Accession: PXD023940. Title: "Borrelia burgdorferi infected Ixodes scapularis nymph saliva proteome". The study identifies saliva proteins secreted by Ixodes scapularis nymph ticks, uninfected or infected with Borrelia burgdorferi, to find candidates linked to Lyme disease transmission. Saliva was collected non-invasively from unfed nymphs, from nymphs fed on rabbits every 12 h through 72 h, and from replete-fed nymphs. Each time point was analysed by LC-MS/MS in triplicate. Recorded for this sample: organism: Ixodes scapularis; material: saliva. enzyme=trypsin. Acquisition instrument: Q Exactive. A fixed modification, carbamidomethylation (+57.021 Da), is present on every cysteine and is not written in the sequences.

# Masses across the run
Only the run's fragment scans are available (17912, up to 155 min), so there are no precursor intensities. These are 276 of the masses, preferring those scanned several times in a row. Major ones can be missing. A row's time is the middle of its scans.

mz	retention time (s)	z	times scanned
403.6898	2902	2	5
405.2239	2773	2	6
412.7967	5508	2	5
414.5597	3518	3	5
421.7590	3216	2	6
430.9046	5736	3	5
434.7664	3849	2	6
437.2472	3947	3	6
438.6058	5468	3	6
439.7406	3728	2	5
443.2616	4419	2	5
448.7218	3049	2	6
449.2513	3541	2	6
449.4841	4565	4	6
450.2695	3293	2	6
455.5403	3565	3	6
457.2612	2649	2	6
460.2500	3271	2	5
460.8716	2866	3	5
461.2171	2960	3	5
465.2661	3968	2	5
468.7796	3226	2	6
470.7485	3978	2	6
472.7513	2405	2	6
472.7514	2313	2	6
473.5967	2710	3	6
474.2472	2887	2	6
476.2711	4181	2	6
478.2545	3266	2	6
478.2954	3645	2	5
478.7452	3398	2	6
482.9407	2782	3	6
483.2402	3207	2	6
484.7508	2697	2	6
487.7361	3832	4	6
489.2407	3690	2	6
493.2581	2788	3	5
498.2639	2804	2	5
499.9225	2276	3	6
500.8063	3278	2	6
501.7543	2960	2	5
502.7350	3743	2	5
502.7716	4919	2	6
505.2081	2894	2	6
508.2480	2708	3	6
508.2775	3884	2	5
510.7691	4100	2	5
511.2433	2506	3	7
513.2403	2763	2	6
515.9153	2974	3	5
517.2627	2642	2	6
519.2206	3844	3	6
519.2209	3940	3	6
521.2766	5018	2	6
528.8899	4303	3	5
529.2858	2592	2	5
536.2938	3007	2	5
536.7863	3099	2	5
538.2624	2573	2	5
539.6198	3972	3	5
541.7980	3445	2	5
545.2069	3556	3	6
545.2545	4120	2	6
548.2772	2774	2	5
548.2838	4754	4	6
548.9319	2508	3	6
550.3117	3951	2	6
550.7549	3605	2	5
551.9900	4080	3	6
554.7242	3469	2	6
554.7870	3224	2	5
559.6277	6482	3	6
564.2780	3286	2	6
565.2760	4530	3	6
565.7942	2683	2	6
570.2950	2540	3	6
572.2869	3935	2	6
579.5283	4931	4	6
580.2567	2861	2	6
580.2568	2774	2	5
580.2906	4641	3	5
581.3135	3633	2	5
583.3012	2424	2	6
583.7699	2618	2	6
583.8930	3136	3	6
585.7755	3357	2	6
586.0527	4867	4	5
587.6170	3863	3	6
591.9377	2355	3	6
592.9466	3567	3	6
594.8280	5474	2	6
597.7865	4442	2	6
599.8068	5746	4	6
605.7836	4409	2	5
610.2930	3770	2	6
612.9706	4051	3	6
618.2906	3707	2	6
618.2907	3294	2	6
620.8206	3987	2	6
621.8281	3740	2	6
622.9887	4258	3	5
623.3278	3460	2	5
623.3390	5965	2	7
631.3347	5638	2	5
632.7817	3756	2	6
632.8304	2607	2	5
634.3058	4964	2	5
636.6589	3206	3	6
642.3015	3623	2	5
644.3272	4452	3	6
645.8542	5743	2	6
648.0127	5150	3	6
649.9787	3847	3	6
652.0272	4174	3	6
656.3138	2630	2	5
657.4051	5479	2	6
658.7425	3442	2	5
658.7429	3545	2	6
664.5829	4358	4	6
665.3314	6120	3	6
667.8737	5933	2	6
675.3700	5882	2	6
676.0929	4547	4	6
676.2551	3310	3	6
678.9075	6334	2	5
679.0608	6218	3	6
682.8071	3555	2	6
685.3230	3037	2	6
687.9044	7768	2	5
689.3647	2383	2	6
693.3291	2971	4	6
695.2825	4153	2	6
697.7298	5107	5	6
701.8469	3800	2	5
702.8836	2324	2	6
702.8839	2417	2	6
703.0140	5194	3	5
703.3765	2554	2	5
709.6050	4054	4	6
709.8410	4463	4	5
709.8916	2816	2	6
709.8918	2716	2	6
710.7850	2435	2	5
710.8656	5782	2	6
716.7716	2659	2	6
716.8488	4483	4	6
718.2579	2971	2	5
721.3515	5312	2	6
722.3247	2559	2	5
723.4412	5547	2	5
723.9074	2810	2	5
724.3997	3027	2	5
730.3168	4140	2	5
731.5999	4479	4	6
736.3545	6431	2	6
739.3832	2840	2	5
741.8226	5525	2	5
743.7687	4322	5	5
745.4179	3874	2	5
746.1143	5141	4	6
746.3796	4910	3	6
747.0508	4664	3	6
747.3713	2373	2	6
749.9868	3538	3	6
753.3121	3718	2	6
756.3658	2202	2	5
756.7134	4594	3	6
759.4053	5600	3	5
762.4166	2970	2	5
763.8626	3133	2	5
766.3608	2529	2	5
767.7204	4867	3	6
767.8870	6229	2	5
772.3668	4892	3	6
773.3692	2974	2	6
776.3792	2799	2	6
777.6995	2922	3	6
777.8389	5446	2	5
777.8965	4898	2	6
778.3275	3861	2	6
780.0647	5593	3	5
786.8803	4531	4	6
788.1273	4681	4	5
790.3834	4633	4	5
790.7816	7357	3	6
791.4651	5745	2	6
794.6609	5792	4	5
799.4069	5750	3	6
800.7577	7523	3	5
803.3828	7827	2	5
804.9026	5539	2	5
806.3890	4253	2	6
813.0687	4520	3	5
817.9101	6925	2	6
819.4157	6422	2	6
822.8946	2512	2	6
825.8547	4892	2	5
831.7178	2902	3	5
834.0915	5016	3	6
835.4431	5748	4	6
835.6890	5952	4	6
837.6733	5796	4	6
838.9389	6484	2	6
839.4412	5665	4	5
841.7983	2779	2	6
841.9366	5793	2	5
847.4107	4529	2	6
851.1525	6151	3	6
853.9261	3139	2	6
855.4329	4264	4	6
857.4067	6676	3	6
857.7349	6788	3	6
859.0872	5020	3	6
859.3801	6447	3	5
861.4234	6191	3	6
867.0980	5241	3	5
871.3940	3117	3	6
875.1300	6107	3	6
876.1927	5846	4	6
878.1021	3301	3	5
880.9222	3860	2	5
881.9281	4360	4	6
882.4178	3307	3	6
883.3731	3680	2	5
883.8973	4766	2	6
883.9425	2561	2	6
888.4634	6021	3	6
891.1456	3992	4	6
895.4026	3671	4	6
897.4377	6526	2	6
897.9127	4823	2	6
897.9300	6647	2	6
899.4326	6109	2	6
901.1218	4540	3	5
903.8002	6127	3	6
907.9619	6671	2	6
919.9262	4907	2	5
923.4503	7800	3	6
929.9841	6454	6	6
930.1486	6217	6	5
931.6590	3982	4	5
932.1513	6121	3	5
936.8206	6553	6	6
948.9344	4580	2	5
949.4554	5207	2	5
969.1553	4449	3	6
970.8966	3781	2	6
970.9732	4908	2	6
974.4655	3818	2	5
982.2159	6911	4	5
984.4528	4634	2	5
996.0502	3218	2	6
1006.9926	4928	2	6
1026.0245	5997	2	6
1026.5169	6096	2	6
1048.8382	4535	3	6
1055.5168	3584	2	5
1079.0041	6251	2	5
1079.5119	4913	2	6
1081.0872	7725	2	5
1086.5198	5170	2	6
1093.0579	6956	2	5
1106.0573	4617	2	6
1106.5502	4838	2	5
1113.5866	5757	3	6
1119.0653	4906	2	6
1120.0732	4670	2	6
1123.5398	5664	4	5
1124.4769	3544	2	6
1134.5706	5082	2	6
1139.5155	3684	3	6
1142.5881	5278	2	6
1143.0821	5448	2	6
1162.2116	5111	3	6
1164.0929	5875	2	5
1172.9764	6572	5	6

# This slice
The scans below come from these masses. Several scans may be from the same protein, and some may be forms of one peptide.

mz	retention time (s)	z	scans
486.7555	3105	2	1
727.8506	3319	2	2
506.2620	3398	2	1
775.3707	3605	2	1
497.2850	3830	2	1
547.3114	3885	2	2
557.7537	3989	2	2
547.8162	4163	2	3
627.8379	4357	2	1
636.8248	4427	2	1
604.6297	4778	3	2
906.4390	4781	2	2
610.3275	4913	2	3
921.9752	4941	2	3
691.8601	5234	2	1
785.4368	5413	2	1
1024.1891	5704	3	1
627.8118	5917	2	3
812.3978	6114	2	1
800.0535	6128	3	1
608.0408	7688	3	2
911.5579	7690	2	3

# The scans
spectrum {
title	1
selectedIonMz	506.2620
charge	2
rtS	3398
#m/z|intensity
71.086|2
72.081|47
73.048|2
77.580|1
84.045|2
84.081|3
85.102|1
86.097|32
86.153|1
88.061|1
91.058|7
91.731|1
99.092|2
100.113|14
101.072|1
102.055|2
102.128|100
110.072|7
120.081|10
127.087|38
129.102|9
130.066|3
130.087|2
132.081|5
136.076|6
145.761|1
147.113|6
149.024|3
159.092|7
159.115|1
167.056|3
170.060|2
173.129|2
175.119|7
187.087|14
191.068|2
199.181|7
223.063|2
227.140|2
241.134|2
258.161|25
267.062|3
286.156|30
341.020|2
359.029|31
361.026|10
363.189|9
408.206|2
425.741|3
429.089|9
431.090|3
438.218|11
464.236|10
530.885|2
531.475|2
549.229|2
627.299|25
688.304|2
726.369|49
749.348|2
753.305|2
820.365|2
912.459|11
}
Possible sequences:
- VWVYTSEK	near certain
From: Hemopexin (HPX, P20058, Oryctolagus cuniculus)
Fragment assignments: 147.11 -> y1, 363.19 -> y3, 464.24 -> y4, 627.30 -> y5, 726.37 -> y6, 286.16 -> b2, 129.10 -> y1-H2O, 130.09 -> y1-NH3, 258.16 -> a2, 72.08 -> imm V, 84.05 -> imm E-H2O, 84.08 -> imm K-NH3, 102.06 -> imm E, 136.08 -> imm Y, 159.09 -> imm W

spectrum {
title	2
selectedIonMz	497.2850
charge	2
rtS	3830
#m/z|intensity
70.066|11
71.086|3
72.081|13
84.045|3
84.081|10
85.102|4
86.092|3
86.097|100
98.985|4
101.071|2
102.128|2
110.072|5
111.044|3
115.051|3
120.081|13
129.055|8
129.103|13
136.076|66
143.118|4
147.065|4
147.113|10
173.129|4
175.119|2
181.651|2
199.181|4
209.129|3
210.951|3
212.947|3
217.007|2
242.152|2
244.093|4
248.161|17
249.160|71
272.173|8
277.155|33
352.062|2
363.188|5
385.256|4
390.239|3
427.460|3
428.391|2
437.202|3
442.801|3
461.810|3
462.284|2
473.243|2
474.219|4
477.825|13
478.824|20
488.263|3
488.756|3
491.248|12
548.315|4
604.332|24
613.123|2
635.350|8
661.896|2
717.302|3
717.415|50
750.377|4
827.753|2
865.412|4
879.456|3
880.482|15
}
Possible sequences:
- LYLIQDTK	near certain
From: Hemopexin (HPX, P20058, Oryctolagus cuniculus)
Fragment assignments: 147.11 -> y1, 248.16 -> y2, 363.19 -> y3, 491.25 -> y4, 604.33 -> y5, 717.42 -> y6, 880.48 -> y7, 277.16 -> b2, 390.24 -> b3, 129.10 -> y1-H2O, 474.22 -> y4-NH3, 249.16 -> a2, 242.15 -> int IQ, 244.09 -> int QD, 84.05 -> imm Q-NH3, 84.08 -> imm K-NH3, 86.10 -> imm L/I, 101.07 -> imm Q, 136.08 -> imm Y

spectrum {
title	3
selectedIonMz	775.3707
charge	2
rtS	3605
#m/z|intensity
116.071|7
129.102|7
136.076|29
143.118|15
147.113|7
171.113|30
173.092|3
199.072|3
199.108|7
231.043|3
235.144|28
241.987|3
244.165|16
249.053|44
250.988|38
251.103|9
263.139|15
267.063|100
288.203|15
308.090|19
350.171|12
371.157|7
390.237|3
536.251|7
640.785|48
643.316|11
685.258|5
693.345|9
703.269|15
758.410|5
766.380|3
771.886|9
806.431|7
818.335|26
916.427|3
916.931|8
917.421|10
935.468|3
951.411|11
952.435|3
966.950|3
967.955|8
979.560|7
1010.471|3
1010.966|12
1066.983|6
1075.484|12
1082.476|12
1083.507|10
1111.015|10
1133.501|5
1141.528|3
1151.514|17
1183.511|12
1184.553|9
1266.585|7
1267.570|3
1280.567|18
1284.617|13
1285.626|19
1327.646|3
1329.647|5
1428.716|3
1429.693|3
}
Possible sequences:
- IGVPTMSNDVCQTK	near certain
From: Putative trypsin-like serine protease (A0A4D5RKP9)
Fragment assignments: 147.11 -> y1, 536.25 -> y4, 1183.51 -> y10, 1280.57 -> y11, 640.79 -> y11++, 171.11 -> b2, 129.10 -> y1-H2O, 143.12 -> a2

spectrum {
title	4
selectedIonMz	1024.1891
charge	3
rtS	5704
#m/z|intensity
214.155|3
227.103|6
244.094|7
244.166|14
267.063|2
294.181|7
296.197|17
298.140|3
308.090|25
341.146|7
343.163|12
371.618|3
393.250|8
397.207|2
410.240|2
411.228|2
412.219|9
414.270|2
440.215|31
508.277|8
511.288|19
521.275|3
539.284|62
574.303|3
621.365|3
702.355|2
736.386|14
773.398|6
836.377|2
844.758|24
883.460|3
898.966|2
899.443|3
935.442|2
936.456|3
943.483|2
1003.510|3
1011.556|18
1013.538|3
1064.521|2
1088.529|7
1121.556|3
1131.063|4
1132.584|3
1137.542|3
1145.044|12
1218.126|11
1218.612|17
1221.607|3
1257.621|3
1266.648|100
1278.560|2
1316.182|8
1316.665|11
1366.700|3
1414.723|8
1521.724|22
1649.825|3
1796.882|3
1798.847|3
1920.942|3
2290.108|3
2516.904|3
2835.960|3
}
Possible sequences:
- GGEPVVPPVVDLDFKPSSWQYAQCGIPK	near certain
From: Putative trypsin-like serine protease (A0A4D5RKP9)
Fragment assignments: 244.17 -> y2, 414.27 -> y4, 574.30 -> y5, 702.36 -> y6, 773.40 -> y7, 936.46 -> y8, 1064.52 -> y9, 1521.72 -> y13, 1649.83 -> y14, 1796.88 -> y15, 1266.65 -> y22++, 1316.18 -> y23++, 244.09 -> b3, 341.15 -> b4, 440.22 -> b5, 539.28 -> b6, 1257.62 -> y22-H2O++, 521.28 -> b6-H2O, 412.22 -> a5, 511.29 -> a6, 227.10 -> int EP, 294.18 -> int VPP, 296.20 -> int PVV, 393.25 -> int PVVP, 411.23 -> int PVVD, 508.28 -> int PPVVD, 621.37 -> int PPVVDL

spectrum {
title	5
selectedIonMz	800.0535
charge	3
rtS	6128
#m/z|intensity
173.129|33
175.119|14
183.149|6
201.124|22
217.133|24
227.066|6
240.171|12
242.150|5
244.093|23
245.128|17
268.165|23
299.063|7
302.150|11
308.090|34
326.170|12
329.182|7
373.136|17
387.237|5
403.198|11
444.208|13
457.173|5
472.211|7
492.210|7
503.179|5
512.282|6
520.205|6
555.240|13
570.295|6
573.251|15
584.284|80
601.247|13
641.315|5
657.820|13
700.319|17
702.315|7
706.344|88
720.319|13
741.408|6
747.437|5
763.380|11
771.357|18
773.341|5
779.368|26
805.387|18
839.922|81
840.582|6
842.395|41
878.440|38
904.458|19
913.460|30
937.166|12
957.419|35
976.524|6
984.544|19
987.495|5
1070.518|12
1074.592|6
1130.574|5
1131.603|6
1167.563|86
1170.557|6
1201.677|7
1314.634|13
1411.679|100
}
Possible sequences:
- SLQDEFPGIPFPLDAAVECHR	near certain
From: Hemopexin (HPX, P20058, Oryctolagus cuniculus)
Fragment assignments: 175.12 -> y1, 472.21 -> y3, 601.25 -> y4, 700.32 -> y5, 771.36 -> y6, 842.40 -> y7, 957.42 -> y8, 1070.52 -> y9, 1167.56 -> y10, 584.28 -> y10++, 1314.63 -> y11, 657.82 -> y11++, 1411.68 -> y12, 706.34 -> y12++, 839.92 -> y15++, 913.46 -> y16++, 201.12 -> b2, 329.18 -> b3, 444.21 -> b4, 573.25 -> b5, 720.32 -> b6, 904.46 -> y16-H2O++, 555.24 -> b5-H2O, 702.32 -> b6-H2O, 173.13 -> a2, 217.13 -> int FP-CO, 242.15 -> int LQ, 244.09 -> int QD, 245.13 -> int FP, 268.17 -> int PGI, 302.15 -> int FPG, 326.17 -> int PLD, 373.14 -> int QDE, 520.21 -> int QDEF, 570.30 -> int PFPLD

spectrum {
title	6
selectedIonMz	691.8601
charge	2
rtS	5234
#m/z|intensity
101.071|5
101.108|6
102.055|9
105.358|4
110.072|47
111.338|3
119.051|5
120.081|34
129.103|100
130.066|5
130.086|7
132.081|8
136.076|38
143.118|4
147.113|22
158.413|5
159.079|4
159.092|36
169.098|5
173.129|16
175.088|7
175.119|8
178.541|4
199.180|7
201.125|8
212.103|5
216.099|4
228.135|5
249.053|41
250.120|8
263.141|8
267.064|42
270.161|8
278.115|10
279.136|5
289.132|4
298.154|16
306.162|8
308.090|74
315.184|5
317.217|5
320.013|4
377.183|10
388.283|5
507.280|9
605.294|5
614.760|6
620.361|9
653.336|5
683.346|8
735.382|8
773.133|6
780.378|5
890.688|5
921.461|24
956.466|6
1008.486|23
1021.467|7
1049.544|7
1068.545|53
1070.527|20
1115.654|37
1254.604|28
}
Possible sequences:
- KWFWDLTTGTK	near certain
From: Hemopexin (HPX, P20058, Oryctolagus cuniculus)
Fragment assignments: 147.11 -> y1, 507.28 -> y5, 620.36 -> y6, 735.38 -> y7, 921.46 -> y8, 1068.55 -> y9, 1254.60 -> y10, 315.18 -> b2, 129.10 -> y1-H2O, 130.09 -> y1-NH3, 298.15 -> b2-NH3, 101.11 -> a1, 683.35 -> parent-NH3++, 120.08 -> imm F, 159.09 -> imm W

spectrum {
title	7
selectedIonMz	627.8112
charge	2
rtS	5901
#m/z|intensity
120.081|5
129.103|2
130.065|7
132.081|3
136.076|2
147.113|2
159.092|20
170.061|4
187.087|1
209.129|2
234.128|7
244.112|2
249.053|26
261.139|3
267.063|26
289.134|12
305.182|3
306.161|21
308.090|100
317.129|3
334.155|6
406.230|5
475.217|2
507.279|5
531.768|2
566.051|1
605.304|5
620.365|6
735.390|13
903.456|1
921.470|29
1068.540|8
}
Relative to scan 6, the neutral mass is about 128.10 Da lighter. Shared peaks include that scan's y1, y5, y6, y7, y8 and y9.
Possible sequences:
- WFWDLTTGTK	near certain
From: Hemopexin (HPX, P20058, Oryctolagus cuniculus)
Fragment assignments: 147.11 -> y1, 305.18 -> y3, 406.23 -> y4, 507.28 -> y5, 620.37 -> y6, 735.39 -> y7, 921.47 -> y8, 1068.54 -> y9, 334.16 -> b2, 129.10 -> y1-H2O, 903.46 -> y8-H2O, 306.16 -> a2, 120.08 -> imm F, 159.09 -> imm W

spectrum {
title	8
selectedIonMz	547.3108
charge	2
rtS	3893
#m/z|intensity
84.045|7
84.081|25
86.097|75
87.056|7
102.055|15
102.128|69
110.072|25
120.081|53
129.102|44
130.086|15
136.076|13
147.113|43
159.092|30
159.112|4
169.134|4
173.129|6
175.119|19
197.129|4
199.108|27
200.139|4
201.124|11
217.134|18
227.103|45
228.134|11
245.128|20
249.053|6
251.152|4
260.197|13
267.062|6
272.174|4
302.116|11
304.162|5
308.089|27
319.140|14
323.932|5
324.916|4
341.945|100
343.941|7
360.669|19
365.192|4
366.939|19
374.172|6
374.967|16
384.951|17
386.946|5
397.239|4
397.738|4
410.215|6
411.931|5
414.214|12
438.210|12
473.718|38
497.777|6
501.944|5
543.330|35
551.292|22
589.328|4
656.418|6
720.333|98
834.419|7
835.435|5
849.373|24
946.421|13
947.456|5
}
Possible sequences:
- VSNHIPWIK	near certain
From: Putative trypsin-like serine protease (A0A4D5RKP9)
Fragment assignments: 147.11 -> y1, 260.20 -> y2, 543.33 -> y4, 656.42 -> y5, 397.24 -> y6++, 497.78 -> y8++, 438.21 -> b4, 551.29 -> b5, 834.42 -> b7, 129.10 -> y1-H2O, 130.09 -> y1-NH3, 159.11 -> a2, 410.22 -> a4, 365.19 -> int NHI, 84.08 -> imm K-NH3, 86.10 -> imm L/I, 87.06 -> imm N, 110.07 -> imm H, 159.09 -> imm W

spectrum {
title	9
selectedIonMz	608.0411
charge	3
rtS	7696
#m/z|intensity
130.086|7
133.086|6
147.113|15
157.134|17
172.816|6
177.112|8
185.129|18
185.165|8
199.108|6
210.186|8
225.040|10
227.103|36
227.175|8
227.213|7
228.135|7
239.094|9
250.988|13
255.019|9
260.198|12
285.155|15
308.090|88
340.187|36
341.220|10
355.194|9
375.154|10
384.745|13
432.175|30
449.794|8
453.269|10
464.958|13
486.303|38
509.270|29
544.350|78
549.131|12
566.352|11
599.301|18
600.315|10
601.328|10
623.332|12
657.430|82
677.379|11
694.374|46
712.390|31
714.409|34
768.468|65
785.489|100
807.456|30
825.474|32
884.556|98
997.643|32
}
Possible sequences:
- IASTPEILLVQLGNLLK	near certain
From: Putative trypsin-like serine protease (A0A4D5RKP9)
Fragment assignments: 147.11 -> y1, 260.20 -> y2, 544.35 -> y5, 657.43 -> y6, 785.49 -> y7, 884.56 -> y8, 997.64 -> y9, 185.13 -> b2, 599.30 -> b6, 712.39 -> b7, 825.47 -> b8, 130.09 -> y1-NH3, 768.47 -> y7-NH3, 355.19 -> b4-H2O, 694.37 -> b7-H2O, 807.46 -> b8-H2O, 157.13 -> a2, 199.11 -> int TP, 227.10 -> int PE, 227.18 -> int IL, 228.14 -> int VQ, 285.16 -> int LGN, 340.19 -> int PEI, 341.22 -> int LVQ, 453.27 -> int PEIL, 566.35 -> int PEILL

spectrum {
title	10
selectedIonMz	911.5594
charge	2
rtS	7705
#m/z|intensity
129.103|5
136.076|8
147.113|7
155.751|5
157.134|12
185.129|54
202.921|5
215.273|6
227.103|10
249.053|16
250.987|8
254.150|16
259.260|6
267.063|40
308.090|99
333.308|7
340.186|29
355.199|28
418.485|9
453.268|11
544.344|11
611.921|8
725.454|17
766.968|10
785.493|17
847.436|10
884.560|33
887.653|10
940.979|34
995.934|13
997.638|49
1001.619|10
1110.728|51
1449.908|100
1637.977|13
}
The same neutral mass as scan 9, at another charge and at about the same time. The peaks in common include that scan's b2, y1, y5, y7, y8 and y9.
Possible sequences:
- IASTPEILLVQLGNLLK	near certain
From: Putative trypsin-like serine protease (A0A4D5RKP9)
Fragment assignments: 147.11 -> y1, 544.34 -> y5, 785.49 -> y7, 884.56 -> y8, 997.64 -> y9, 1110.73 -> y10, 1449.91 -> y13, 725.45 -> y13++, 1637.98 -> y15, 185.13 -> b2, 129.10 -> y1-H2O, 766.97 -> y14-H2O++, 254.15 -> b3-H2O, 355.20 -> b4-H2O, 157.13 -> a2, 227.10 -> int PE, 340.19 -> int PEI

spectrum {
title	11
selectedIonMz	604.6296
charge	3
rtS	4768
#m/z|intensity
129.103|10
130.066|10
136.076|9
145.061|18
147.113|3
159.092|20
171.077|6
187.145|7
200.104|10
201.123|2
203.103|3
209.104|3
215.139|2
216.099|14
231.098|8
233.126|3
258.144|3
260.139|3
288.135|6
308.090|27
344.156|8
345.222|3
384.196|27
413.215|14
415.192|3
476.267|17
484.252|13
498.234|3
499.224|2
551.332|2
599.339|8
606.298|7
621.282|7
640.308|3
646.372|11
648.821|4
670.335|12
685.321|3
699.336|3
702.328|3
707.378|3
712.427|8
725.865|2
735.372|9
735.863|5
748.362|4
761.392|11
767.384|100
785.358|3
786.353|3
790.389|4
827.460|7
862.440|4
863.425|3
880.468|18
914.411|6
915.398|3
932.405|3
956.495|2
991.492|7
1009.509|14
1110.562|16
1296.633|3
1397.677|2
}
Possible sequences:
- SGAQATWTELPWAHEK	near certain
From: a variant or close relative of Hemopexin (HPX, P20058, Oryctolagus cuniculus)
Fragment assignments: 147.11 -> y1, 413.22 -> y3, 484.25 -> y4, 670.34 -> y5, 767.38 -> y6, 384.20 -> y6++, 880.47 -> y7, 1009.51 -> y8, 1110.56 -> y9, 1296.63 -> y10, 648.82 -> y10++, 1397.68 -> y11, 699.34 -> y11++, 145.06 -> b2, 216.10 -> b3, 344.16 -> b4, 415.19 -> b5, 702.33 -> b7, 932.41 -> b9, 129.10 -> y1-H2O, 258.14 -> y2-H2O, 130.07 -> y2-NH3++, 991.49 -> y8-H2O, 640.31 -> y10-NH3++, 725.87 -> y12-H2O++, 790.39 -> y13-NH3++, 498.23 -> b6-H2O, 499.22 -> b6-NH3, 785.36 -> b8-H2O, 786.35 -> b8-NH3, 914.41 -> b9-H2O, 915.40 -> b9-NH3, 200.10 -> int AQ, 203.10 -> int TE-CO, 209.10 -> int AH, 231.10 -> int TE, 260.14 -> int TW-CO, 288.14 -> int TW, 621.28 -> int PWAHE, 159.09 -> imm W

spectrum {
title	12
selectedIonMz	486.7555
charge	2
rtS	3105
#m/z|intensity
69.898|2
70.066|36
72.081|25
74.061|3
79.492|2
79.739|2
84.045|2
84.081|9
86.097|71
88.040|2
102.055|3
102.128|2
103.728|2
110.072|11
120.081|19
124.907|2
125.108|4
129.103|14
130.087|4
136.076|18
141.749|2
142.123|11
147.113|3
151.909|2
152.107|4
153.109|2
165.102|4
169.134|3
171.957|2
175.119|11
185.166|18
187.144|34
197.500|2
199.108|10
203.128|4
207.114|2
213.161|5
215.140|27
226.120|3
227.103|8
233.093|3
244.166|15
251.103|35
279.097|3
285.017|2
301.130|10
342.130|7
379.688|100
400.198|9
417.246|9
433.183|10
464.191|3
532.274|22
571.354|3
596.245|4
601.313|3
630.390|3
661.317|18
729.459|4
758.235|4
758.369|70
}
Possible sequences:
- LTPEDIER	likely
From: Heat shock protein, putative (8051659, B7PEN4), if the peptide is right
Fragment assignments: 175.12 -> y1, 417.25 -> y3, 532.27 -> y4, 661.32 -> y5, 758.37 -> y6, 379.69 -> y6++, 215.14 -> b2, 187.14 -> a2, 199.11 -> int TP, 227.10 -> int PE, 342.13 -> int PED, 70.07 -> imm P, 74.06 -> imm T, 84.05 -> imm E-H2O, 86.10 -> imm L/I, 88.04 -> imm D, 102.06 -> imm E

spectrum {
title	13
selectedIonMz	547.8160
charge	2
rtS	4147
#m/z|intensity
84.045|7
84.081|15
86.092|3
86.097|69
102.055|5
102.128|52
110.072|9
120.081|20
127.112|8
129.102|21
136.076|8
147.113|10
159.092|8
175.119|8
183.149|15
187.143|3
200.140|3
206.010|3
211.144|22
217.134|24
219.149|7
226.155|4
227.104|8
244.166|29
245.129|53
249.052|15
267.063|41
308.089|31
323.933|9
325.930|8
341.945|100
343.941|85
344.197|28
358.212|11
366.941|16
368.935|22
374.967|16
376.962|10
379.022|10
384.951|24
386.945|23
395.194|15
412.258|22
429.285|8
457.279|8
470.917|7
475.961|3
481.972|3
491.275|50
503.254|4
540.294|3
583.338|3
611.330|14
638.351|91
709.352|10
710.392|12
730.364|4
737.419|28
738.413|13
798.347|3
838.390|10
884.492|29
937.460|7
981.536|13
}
Possible sequences:
- IPFVPEPAPK	near certain
From: Putative trypsin-like serine protease (A0A4D5RKP9)
Fragment assignments: 147.11 -> y1, 244.17 -> y2, 412.26 -> y4, 638.35 -> y6, 737.42 -> y7, 884.49 -> y8, 981.54 -> y9, 491.28 -> y9++, 211.14 -> b2, 358.21 -> b3, 457.28 -> b4, 129.10 -> y1-H2O, 226.16 -> y2-H2O, 183.15 -> a2, 429.29 -> a4, 344.20 -> int PFV, 395.19 -> int PEPA, 84.05 -> imm E-H2O, 84.08 -> imm K-NH3, 86.10 -> imm L/I, 102.06 -> imm E, 120.08 -> imm F

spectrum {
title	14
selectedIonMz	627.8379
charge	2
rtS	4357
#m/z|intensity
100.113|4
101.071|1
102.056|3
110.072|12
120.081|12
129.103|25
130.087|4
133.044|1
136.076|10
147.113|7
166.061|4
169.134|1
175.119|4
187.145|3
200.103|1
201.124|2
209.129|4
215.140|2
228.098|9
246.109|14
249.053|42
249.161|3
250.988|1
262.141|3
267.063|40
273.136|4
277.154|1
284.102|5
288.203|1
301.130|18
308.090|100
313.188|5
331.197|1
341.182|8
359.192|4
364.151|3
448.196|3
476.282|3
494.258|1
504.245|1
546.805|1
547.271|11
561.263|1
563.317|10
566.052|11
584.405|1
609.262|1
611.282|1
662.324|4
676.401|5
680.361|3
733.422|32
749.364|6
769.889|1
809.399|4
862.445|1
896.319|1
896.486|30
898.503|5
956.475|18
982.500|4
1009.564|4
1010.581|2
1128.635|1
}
Possible sequences:
- SGTLYGLSSTLR	near certain
From: Putative sulfotransferase (A0A4D5RVG6)
Fragment assignments: 175.12 -> y1, 288.20 -> y2, 476.28 -> y4, 563.32 -> y5, 676.40 -> y6, 733.42 -> y7, 896.49 -> y8, 1009.56 -> y9, 246.11 -> b3, 359.19 -> b4, 546.81 -> y10-H2O++, 228.10 -> b3-H2O, 341.18 -> b4-H2O, 504.25 -> b5-H2O, 561.26 -> b6-H2O, 331.20 -> a4, 136.08 -> imm Y

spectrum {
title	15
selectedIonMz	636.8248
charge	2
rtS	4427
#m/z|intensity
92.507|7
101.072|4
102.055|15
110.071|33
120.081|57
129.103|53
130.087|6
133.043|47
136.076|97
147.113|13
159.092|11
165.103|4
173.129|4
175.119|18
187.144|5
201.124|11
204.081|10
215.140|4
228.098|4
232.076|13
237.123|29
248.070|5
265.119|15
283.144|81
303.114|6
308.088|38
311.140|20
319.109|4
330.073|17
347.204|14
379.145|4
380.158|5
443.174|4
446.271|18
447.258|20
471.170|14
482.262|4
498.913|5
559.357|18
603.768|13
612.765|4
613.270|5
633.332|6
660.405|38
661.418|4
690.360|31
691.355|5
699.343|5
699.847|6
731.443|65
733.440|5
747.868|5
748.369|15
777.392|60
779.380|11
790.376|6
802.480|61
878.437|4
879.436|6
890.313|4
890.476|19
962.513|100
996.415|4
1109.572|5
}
Possible sequences:
- YFCAATLVTAR	near certain
From: Putative trypsin-like serine protease (A0A4D5RKP9)
Fragment assignments: 175.12 -> y1, 347.20 -> y3, 446.27 -> y4, 559.36 -> y5, 660.41 -> y6, 731.44 -> y7, 802.48 -> y8, 962.51 -> y9, 1109.57 -> y10, 311.14 -> b2, 471.17 -> b3, 283.14 -> a2, 443.17 -> a3, 173.13 -> int VT-CO, 187.14 -> int TL-CO, 201.12 -> int VT, 204.08 -> int CA-CO, 215.14 -> int TL, 232.08 -> int CA, 303.11 -> int CAA, 379.15 -> int FCA, 120.08 -> imm F, 133.04 -> imm C(cam), 136.08 -> imm Y

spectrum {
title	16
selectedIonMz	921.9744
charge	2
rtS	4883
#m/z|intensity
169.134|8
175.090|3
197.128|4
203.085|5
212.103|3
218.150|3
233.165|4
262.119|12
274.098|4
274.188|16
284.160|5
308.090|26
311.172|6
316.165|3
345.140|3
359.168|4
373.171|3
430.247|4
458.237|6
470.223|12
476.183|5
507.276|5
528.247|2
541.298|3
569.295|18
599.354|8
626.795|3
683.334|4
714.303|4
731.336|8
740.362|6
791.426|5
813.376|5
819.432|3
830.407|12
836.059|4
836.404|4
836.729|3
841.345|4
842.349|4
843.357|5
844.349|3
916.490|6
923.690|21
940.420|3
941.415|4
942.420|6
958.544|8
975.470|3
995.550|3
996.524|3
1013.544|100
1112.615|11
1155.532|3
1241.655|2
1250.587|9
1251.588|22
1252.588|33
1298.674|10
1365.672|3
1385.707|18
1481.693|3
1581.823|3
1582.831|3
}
Possible sequences:
- FNPVSGEVPPGYPLDVR	near certain
From: Hemopexin (HPX, P20058, Oryctolagus cuniculus)
Fragment assignments: 274.19 -> y2, 599.35 -> y5, 819.43 -> y7, 916.49 -> y8, 1013.54 -> y9, 507.28 -> y9++, 1112.62 -> y10, 1241.66 -> y11, 1298.67 -> y12, 1385.71 -> y13, 1581.82 -> y15, 791.43 -> y15++, 262.12 -> b2, 359.17 -> b3, 458.24 -> b4, 731.34 -> b7, 830.41 -> b8, 996.52 -> y9-NH3, 528.25 -> b5-NH3, 714.30 -> b7-NH3, 813.38 -> b8-NH3, 430.25 -> a4, 169.13 -> int PV-CO, 197.13 -> int PV, 212.10 -> int NP, 284.16 -> int PVS, 311.17 -> int NPV, 373.17 -> int VSGE, 470.22 -> int PVSGE, 569.30 -> int PVSGEV, 1582.83 -> y15 isotope

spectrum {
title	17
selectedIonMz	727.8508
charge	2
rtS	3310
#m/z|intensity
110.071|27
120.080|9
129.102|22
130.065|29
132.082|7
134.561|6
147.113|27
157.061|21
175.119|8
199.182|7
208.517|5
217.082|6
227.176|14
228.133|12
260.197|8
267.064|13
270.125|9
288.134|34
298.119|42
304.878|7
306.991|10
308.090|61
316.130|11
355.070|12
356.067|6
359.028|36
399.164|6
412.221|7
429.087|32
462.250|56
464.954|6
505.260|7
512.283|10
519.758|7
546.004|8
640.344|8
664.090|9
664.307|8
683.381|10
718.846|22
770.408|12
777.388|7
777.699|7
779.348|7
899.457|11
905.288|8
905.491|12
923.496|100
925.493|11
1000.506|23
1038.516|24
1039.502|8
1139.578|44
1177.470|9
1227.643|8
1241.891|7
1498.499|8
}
Possible sequences:
- EWTDPSVQHDLK	near certain
From: Heat shock protein, putative (8051659, B7PEN4)
Fragment assignments: 147.11 -> y1, 260.20 -> y2, 512.28 -> y4, 640.34 -> y5, 923.50 -> y8, 462.25 -> y8++, 1038.52 -> y9, 519.76 -> y9++, 1139.58 -> y10, 316.13 -> b2, 129.10 -> y1-H2O, 905.49 -> y8-H2O, 298.12 -> b2-H2O, 399.16 -> b3-H2O, 288.13 -> a2, 718.85 -> parent-H2O++, 217.08 -> int TD, 228.13 -> int VQ, 412.22 -> int PSVQ, 664.31 -> int PSVQHD, 110.07 -> imm H

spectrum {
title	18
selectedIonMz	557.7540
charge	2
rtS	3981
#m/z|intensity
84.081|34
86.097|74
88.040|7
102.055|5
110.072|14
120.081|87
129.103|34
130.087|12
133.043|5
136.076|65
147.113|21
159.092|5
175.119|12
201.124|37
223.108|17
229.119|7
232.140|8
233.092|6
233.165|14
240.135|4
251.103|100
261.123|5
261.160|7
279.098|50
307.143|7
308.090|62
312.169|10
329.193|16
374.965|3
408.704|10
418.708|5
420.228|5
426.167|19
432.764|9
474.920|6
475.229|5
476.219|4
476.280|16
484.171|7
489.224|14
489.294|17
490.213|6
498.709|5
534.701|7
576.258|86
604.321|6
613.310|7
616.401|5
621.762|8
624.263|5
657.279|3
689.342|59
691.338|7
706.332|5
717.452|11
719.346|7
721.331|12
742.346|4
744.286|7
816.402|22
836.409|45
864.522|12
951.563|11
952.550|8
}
Possible sequences:
- DYFLSCPGR	near certain
From: Hemopexin (HPX, P20058, Oryctolagus cuniculus)
Fragment assignments: 175.12 -> y1, 232.14 -> y2, 329.19 -> y3, 489.22 -> y4, 576.26 -> y5, 689.34 -> y6, 836.41 -> y7, 418.71 -> y7++, 279.10 -> b2, 426.17 -> b3, 312.17 -> y3-NH3, 88.04 -> a1, 251.10 -> a2, 201.12 -> int LS, 233.17 -> int FL-CO, 261.16 -> int FL, 86.10 -> imm L/I, 120.08 -> imm F, 133.04 -> imm C(cam), 136.08 -> imm Y

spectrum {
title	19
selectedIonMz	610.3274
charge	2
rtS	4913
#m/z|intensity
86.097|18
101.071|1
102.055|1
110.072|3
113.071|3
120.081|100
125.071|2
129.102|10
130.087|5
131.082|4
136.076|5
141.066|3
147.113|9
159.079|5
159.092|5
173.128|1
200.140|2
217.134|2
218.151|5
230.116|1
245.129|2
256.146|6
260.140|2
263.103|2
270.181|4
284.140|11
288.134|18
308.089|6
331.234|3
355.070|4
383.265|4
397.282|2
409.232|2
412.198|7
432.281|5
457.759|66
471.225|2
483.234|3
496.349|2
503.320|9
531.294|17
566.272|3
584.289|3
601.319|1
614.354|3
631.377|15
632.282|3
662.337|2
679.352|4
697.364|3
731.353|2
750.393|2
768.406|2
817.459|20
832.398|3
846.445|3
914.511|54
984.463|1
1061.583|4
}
Possible sequences:
- GTFPWQATLAK	near certain
From: Putative trypsin-like serine protease (A0A4D5RKP9)
Fragment assignments: 147.11 -> y1, 218.15 -> y2, 331.23 -> y3, 432.28 -> y4, 503.32 -> y5, 631.38 -> y6, 817.46 -> y7, 409.23 -> y7++, 914.51 -> y8, 457.76 -> y8++, 1061.58 -> y9, 531.29 -> y9++, 159.08 -> b2, 129.10 -> y1-H2O, 130.09 -> y1-NH3, 200.14 -> y2-H2O, 614.35 -> y6-NH3, 141.07 -> b2-H2O, 288.13 -> b3-H2O, 131.08 -> a2, 601.32 -> parent-H2O++, 217.13 -> int FP-CO, 245.13 -> int FP, 256.15 -> int PW-CO, 284.14 -> int PW, 412.20 -> int PWQ, 483.23 -> int PWQA, 697.36 -> int PWQATL, 86.10 -> imm L/I, 101.07 -> imm Q, 120.08 -> imm F, 159.09 -> imm W

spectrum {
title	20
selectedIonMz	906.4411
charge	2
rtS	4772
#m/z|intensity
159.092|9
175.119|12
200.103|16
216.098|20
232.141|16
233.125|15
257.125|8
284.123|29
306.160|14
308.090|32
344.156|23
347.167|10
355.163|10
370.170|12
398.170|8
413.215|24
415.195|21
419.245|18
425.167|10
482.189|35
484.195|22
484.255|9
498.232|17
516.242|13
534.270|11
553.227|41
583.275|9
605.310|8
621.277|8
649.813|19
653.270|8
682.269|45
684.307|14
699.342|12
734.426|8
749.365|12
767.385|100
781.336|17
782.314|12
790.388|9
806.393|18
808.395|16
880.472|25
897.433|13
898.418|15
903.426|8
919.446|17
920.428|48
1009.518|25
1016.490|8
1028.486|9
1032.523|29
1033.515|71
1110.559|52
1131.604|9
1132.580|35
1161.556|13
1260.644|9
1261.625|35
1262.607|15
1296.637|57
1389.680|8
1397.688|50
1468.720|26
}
The same neutral mass as scan 11, at another charge and at about the same time. Recurring here: scan 11's y4, y6, y7, y8, y9, y10, y11 and y11++.
Possible sequences:
- SGAQATWTELPWAHEK	near certain
From: a variant or close relative of Hemopexin (HPX, P20058, Oryctolagus cuniculus)
Fragment assignments: 413.22 -> y3, 484.26 -> y4, 767.39 -> y6, 880.47 -> y7, 1009.52 -> y8, 1110.56 -> y9, 1296.64 -> y10, 1397.69 -> y11, 699.34 -> y11++, 1468.72 -> y12, 216.10 -> b3, 344.16 -> b4, 415.20 -> b5, 516.24 -> b6, 749.37 -> y6-H2O, 790.39 -> y13-NH3++, 398.17 -> b5-NH3, 498.23 -> b6-H2O, 684.31 -> b7-H2O, 897.43 -> parent-H2O++, 200.10 -> int AQ, 257.13 -> int GAQ, 621.28 -> int PWAHE, 159.09 -> imm W

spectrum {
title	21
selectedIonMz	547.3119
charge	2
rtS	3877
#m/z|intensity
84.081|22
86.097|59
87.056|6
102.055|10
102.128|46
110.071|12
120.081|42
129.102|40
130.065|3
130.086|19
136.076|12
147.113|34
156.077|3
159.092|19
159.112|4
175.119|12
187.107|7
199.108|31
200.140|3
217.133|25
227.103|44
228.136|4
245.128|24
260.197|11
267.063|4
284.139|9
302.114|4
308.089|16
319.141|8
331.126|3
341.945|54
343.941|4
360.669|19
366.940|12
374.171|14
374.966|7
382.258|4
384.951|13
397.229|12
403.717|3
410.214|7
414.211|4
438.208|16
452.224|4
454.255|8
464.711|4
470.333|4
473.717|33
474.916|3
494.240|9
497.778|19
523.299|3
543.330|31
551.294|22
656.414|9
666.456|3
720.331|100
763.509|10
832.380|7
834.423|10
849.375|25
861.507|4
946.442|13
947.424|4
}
The same precursor as scan 8 and at about the same time. Recurring here: that scan's b4, b5, b7, y1, y2, y4, y5 and y8++.
Possible sequences:
- VSNHIPWIK	near certain
From: Putative trypsin-like serine protease (A0A4D5RKP9)
Fragment assignments: 147.11 -> y1, 260.20 -> y2, 543.33 -> y4, 656.41 -> y5, 497.78 -> y8++, 187.11 -> b2, 438.21 -> b4, 551.29 -> b5, 834.42 -> b7, 129.10 -> y1-H2O, 130.09 -> y1-NH3, 159.11 -> a2, 410.21 -> a4, 523.30 -> a5, 452.22 -> int SNHI, 84.08 -> imm K-NH3, 86.10 -> imm L/I, 87.06 -> imm N, 110.07 -> imm H, 159.09 -> imm W
Looks chimeric with: TNDPPVPLIK (2+, m/z 547.32): 331.13 -> b3, 470.33 -> y4, 666.46 -> y6, 763.51 -> y7

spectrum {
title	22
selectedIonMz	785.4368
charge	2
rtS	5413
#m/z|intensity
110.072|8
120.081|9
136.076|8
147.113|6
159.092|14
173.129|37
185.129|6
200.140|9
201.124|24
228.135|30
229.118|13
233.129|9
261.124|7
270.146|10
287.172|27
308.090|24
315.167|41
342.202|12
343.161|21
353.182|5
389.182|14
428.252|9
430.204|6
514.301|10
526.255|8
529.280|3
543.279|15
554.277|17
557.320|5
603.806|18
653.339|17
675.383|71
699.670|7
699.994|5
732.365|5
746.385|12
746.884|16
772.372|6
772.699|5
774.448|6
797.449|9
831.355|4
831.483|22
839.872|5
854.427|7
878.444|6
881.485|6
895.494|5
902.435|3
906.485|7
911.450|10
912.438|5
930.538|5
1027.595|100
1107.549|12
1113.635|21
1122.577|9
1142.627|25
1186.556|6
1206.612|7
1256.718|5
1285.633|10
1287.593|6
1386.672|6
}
Possible sequences:
- SLNLDPVGVPAFNVK	near certain
From: Putative sulfotransferase (A0A4D5RVG6)
Fragment assignments: 147.11 -> y1, 675.38 -> y6, 774.45 -> y7, 930.54 -> y9, 1027.60 -> y10, 514.30 -> y10++, 1142.63 -> y11, 201.12 -> b2, 315.17 -> b3, 428.25 -> b4, 543.28 -> b5, 895.49 -> b9, 526.26 -> b5-NH3, 173.13 -> a2, 287.17 -> a3, 200.14 -> int LN-CO, 228.14 -> int LN, 229.12 -> int LD, 343.16 -> int NLD, 529.28 -> int PAFNV, 120.08 -> imm F

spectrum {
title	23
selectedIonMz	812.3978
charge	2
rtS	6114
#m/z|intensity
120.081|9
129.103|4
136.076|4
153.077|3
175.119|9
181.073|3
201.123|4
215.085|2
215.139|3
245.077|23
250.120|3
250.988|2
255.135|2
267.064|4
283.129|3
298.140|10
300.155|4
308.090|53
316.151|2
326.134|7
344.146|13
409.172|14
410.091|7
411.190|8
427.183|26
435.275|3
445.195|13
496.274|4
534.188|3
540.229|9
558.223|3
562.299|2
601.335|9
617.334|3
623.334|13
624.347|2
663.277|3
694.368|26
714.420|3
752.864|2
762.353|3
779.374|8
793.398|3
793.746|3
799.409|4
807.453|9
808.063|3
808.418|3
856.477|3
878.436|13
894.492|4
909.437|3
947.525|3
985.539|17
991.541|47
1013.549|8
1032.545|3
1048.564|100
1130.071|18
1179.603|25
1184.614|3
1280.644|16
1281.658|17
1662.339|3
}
Possible sequences:
- EDVTMGPSIAGMFLR	near certain
From: Putative trypsin-like serine protease (A0A4D5RKP9)
Fragment assignments: 175.12 -> y1, 435.28 -> y3, 623.33 -> y5, 694.37 -> y6, 807.45 -> y7, 894.49 -> y8, 991.54 -> y9, 496.27 -> y9++, 1048.56 -> y10, 1179.60 -> y11, 1280.64 -> y12, 245.08 -> b2, 344.15 -> b3, 445.20 -> b4, 326.13 -> b3-H2O, 427.18 -> b4-H2O, 558.22 -> b5-H2O, 316.15 -> a3, 201.12 -> int VT, 120.08 -> imm F, 1281.66 -> y12 isotope

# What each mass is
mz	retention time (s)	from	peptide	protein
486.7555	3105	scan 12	LTPEDIER (uncertain)	Heat shock protein, putative (B7PEN4), if the peptide is right
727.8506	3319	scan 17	EWTDPSVQHDLK	Heat shock protein, putative (B7PEN4)
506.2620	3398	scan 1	VWVYTSEK	HPX
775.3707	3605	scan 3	IGVPTMSNDVCQTK	Putative trypsin-like serine protease (A0A4D5RKP9)
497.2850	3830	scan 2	LYLIQDTK	HPX
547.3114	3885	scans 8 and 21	VSNHIPWIK	Putative trypsin-like serine protease (A0A4D5RKP9)
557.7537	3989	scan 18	DYFLSCPGR	HPX
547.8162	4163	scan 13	IPFVPEPAPK	Putative trypsin-like serine protease (A0A4D5RKP9)
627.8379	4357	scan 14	SGTLYGLSSTLR	Putative sulfotransferase (A0A4D5RVG6)
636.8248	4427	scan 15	YFCAATLVTAR	Putative trypsin-like serine protease (A0A4D5RKP9)
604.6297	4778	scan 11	SGAQATWTELPWAHEK	a variant or close relative of HPX
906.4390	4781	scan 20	SGAQATWTELPWAHEK	a variant or close relative of HPX
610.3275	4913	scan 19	GTFPWQATLAK	Putative trypsin-like serine protease (A0A4D5RKP9)
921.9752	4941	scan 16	FNPVSGEVPPGYPLDVR	HPX
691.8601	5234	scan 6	KWFWDLTTGTK	HPX
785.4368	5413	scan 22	SLNLDPVGVPAFNVK	Putative sulfotransferase (A0A4D5RVG6)
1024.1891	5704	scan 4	GGEPVVPPVVDLDFKPSSWQYAQCGIPK	Putative trypsin-like serine protease (A0A4D5RKP9)
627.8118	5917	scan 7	WFWDLTTGTK	HPX
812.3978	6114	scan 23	EDVTMGPSIAGMFLR	Putative trypsin-like serine protease (A0A4D5RKP9)
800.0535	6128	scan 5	SLQDEFPGIPFPLDAAVECHR	HPX
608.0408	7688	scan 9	IASTPEILLVQLGNLLK	Putative trypsin-like serine protease (A0A4D5RKP9)
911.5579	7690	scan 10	IASTPEILLVQLGNLLK	Putative trypsin-like serine protease (A0A4D5RKP9)

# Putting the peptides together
- Scans 1, 2, 5, 6, 7, 11, 16, 18 and 20: 8 peptides of Hemopexin (HPX, P20058, Oryctolagus cuniculus) or of its close relatives.
- Scans 3, 4, 8, 9, 10, 13, 15, 19, 21 and 23: 8 peptides of Putative trypsin-like serine protease (A0A4D5RKP9). These scans cover residues 179-188, 333-360, 367-377, 385-395, 407-423, 504-517 and 576-599 of its 606 residues.
- Scans 14 and 22: 2 peptides of Putative sulfotransferase (A0A4D5RVG6). These scans cover residues 42-56 and 73-84 of its 219 residues.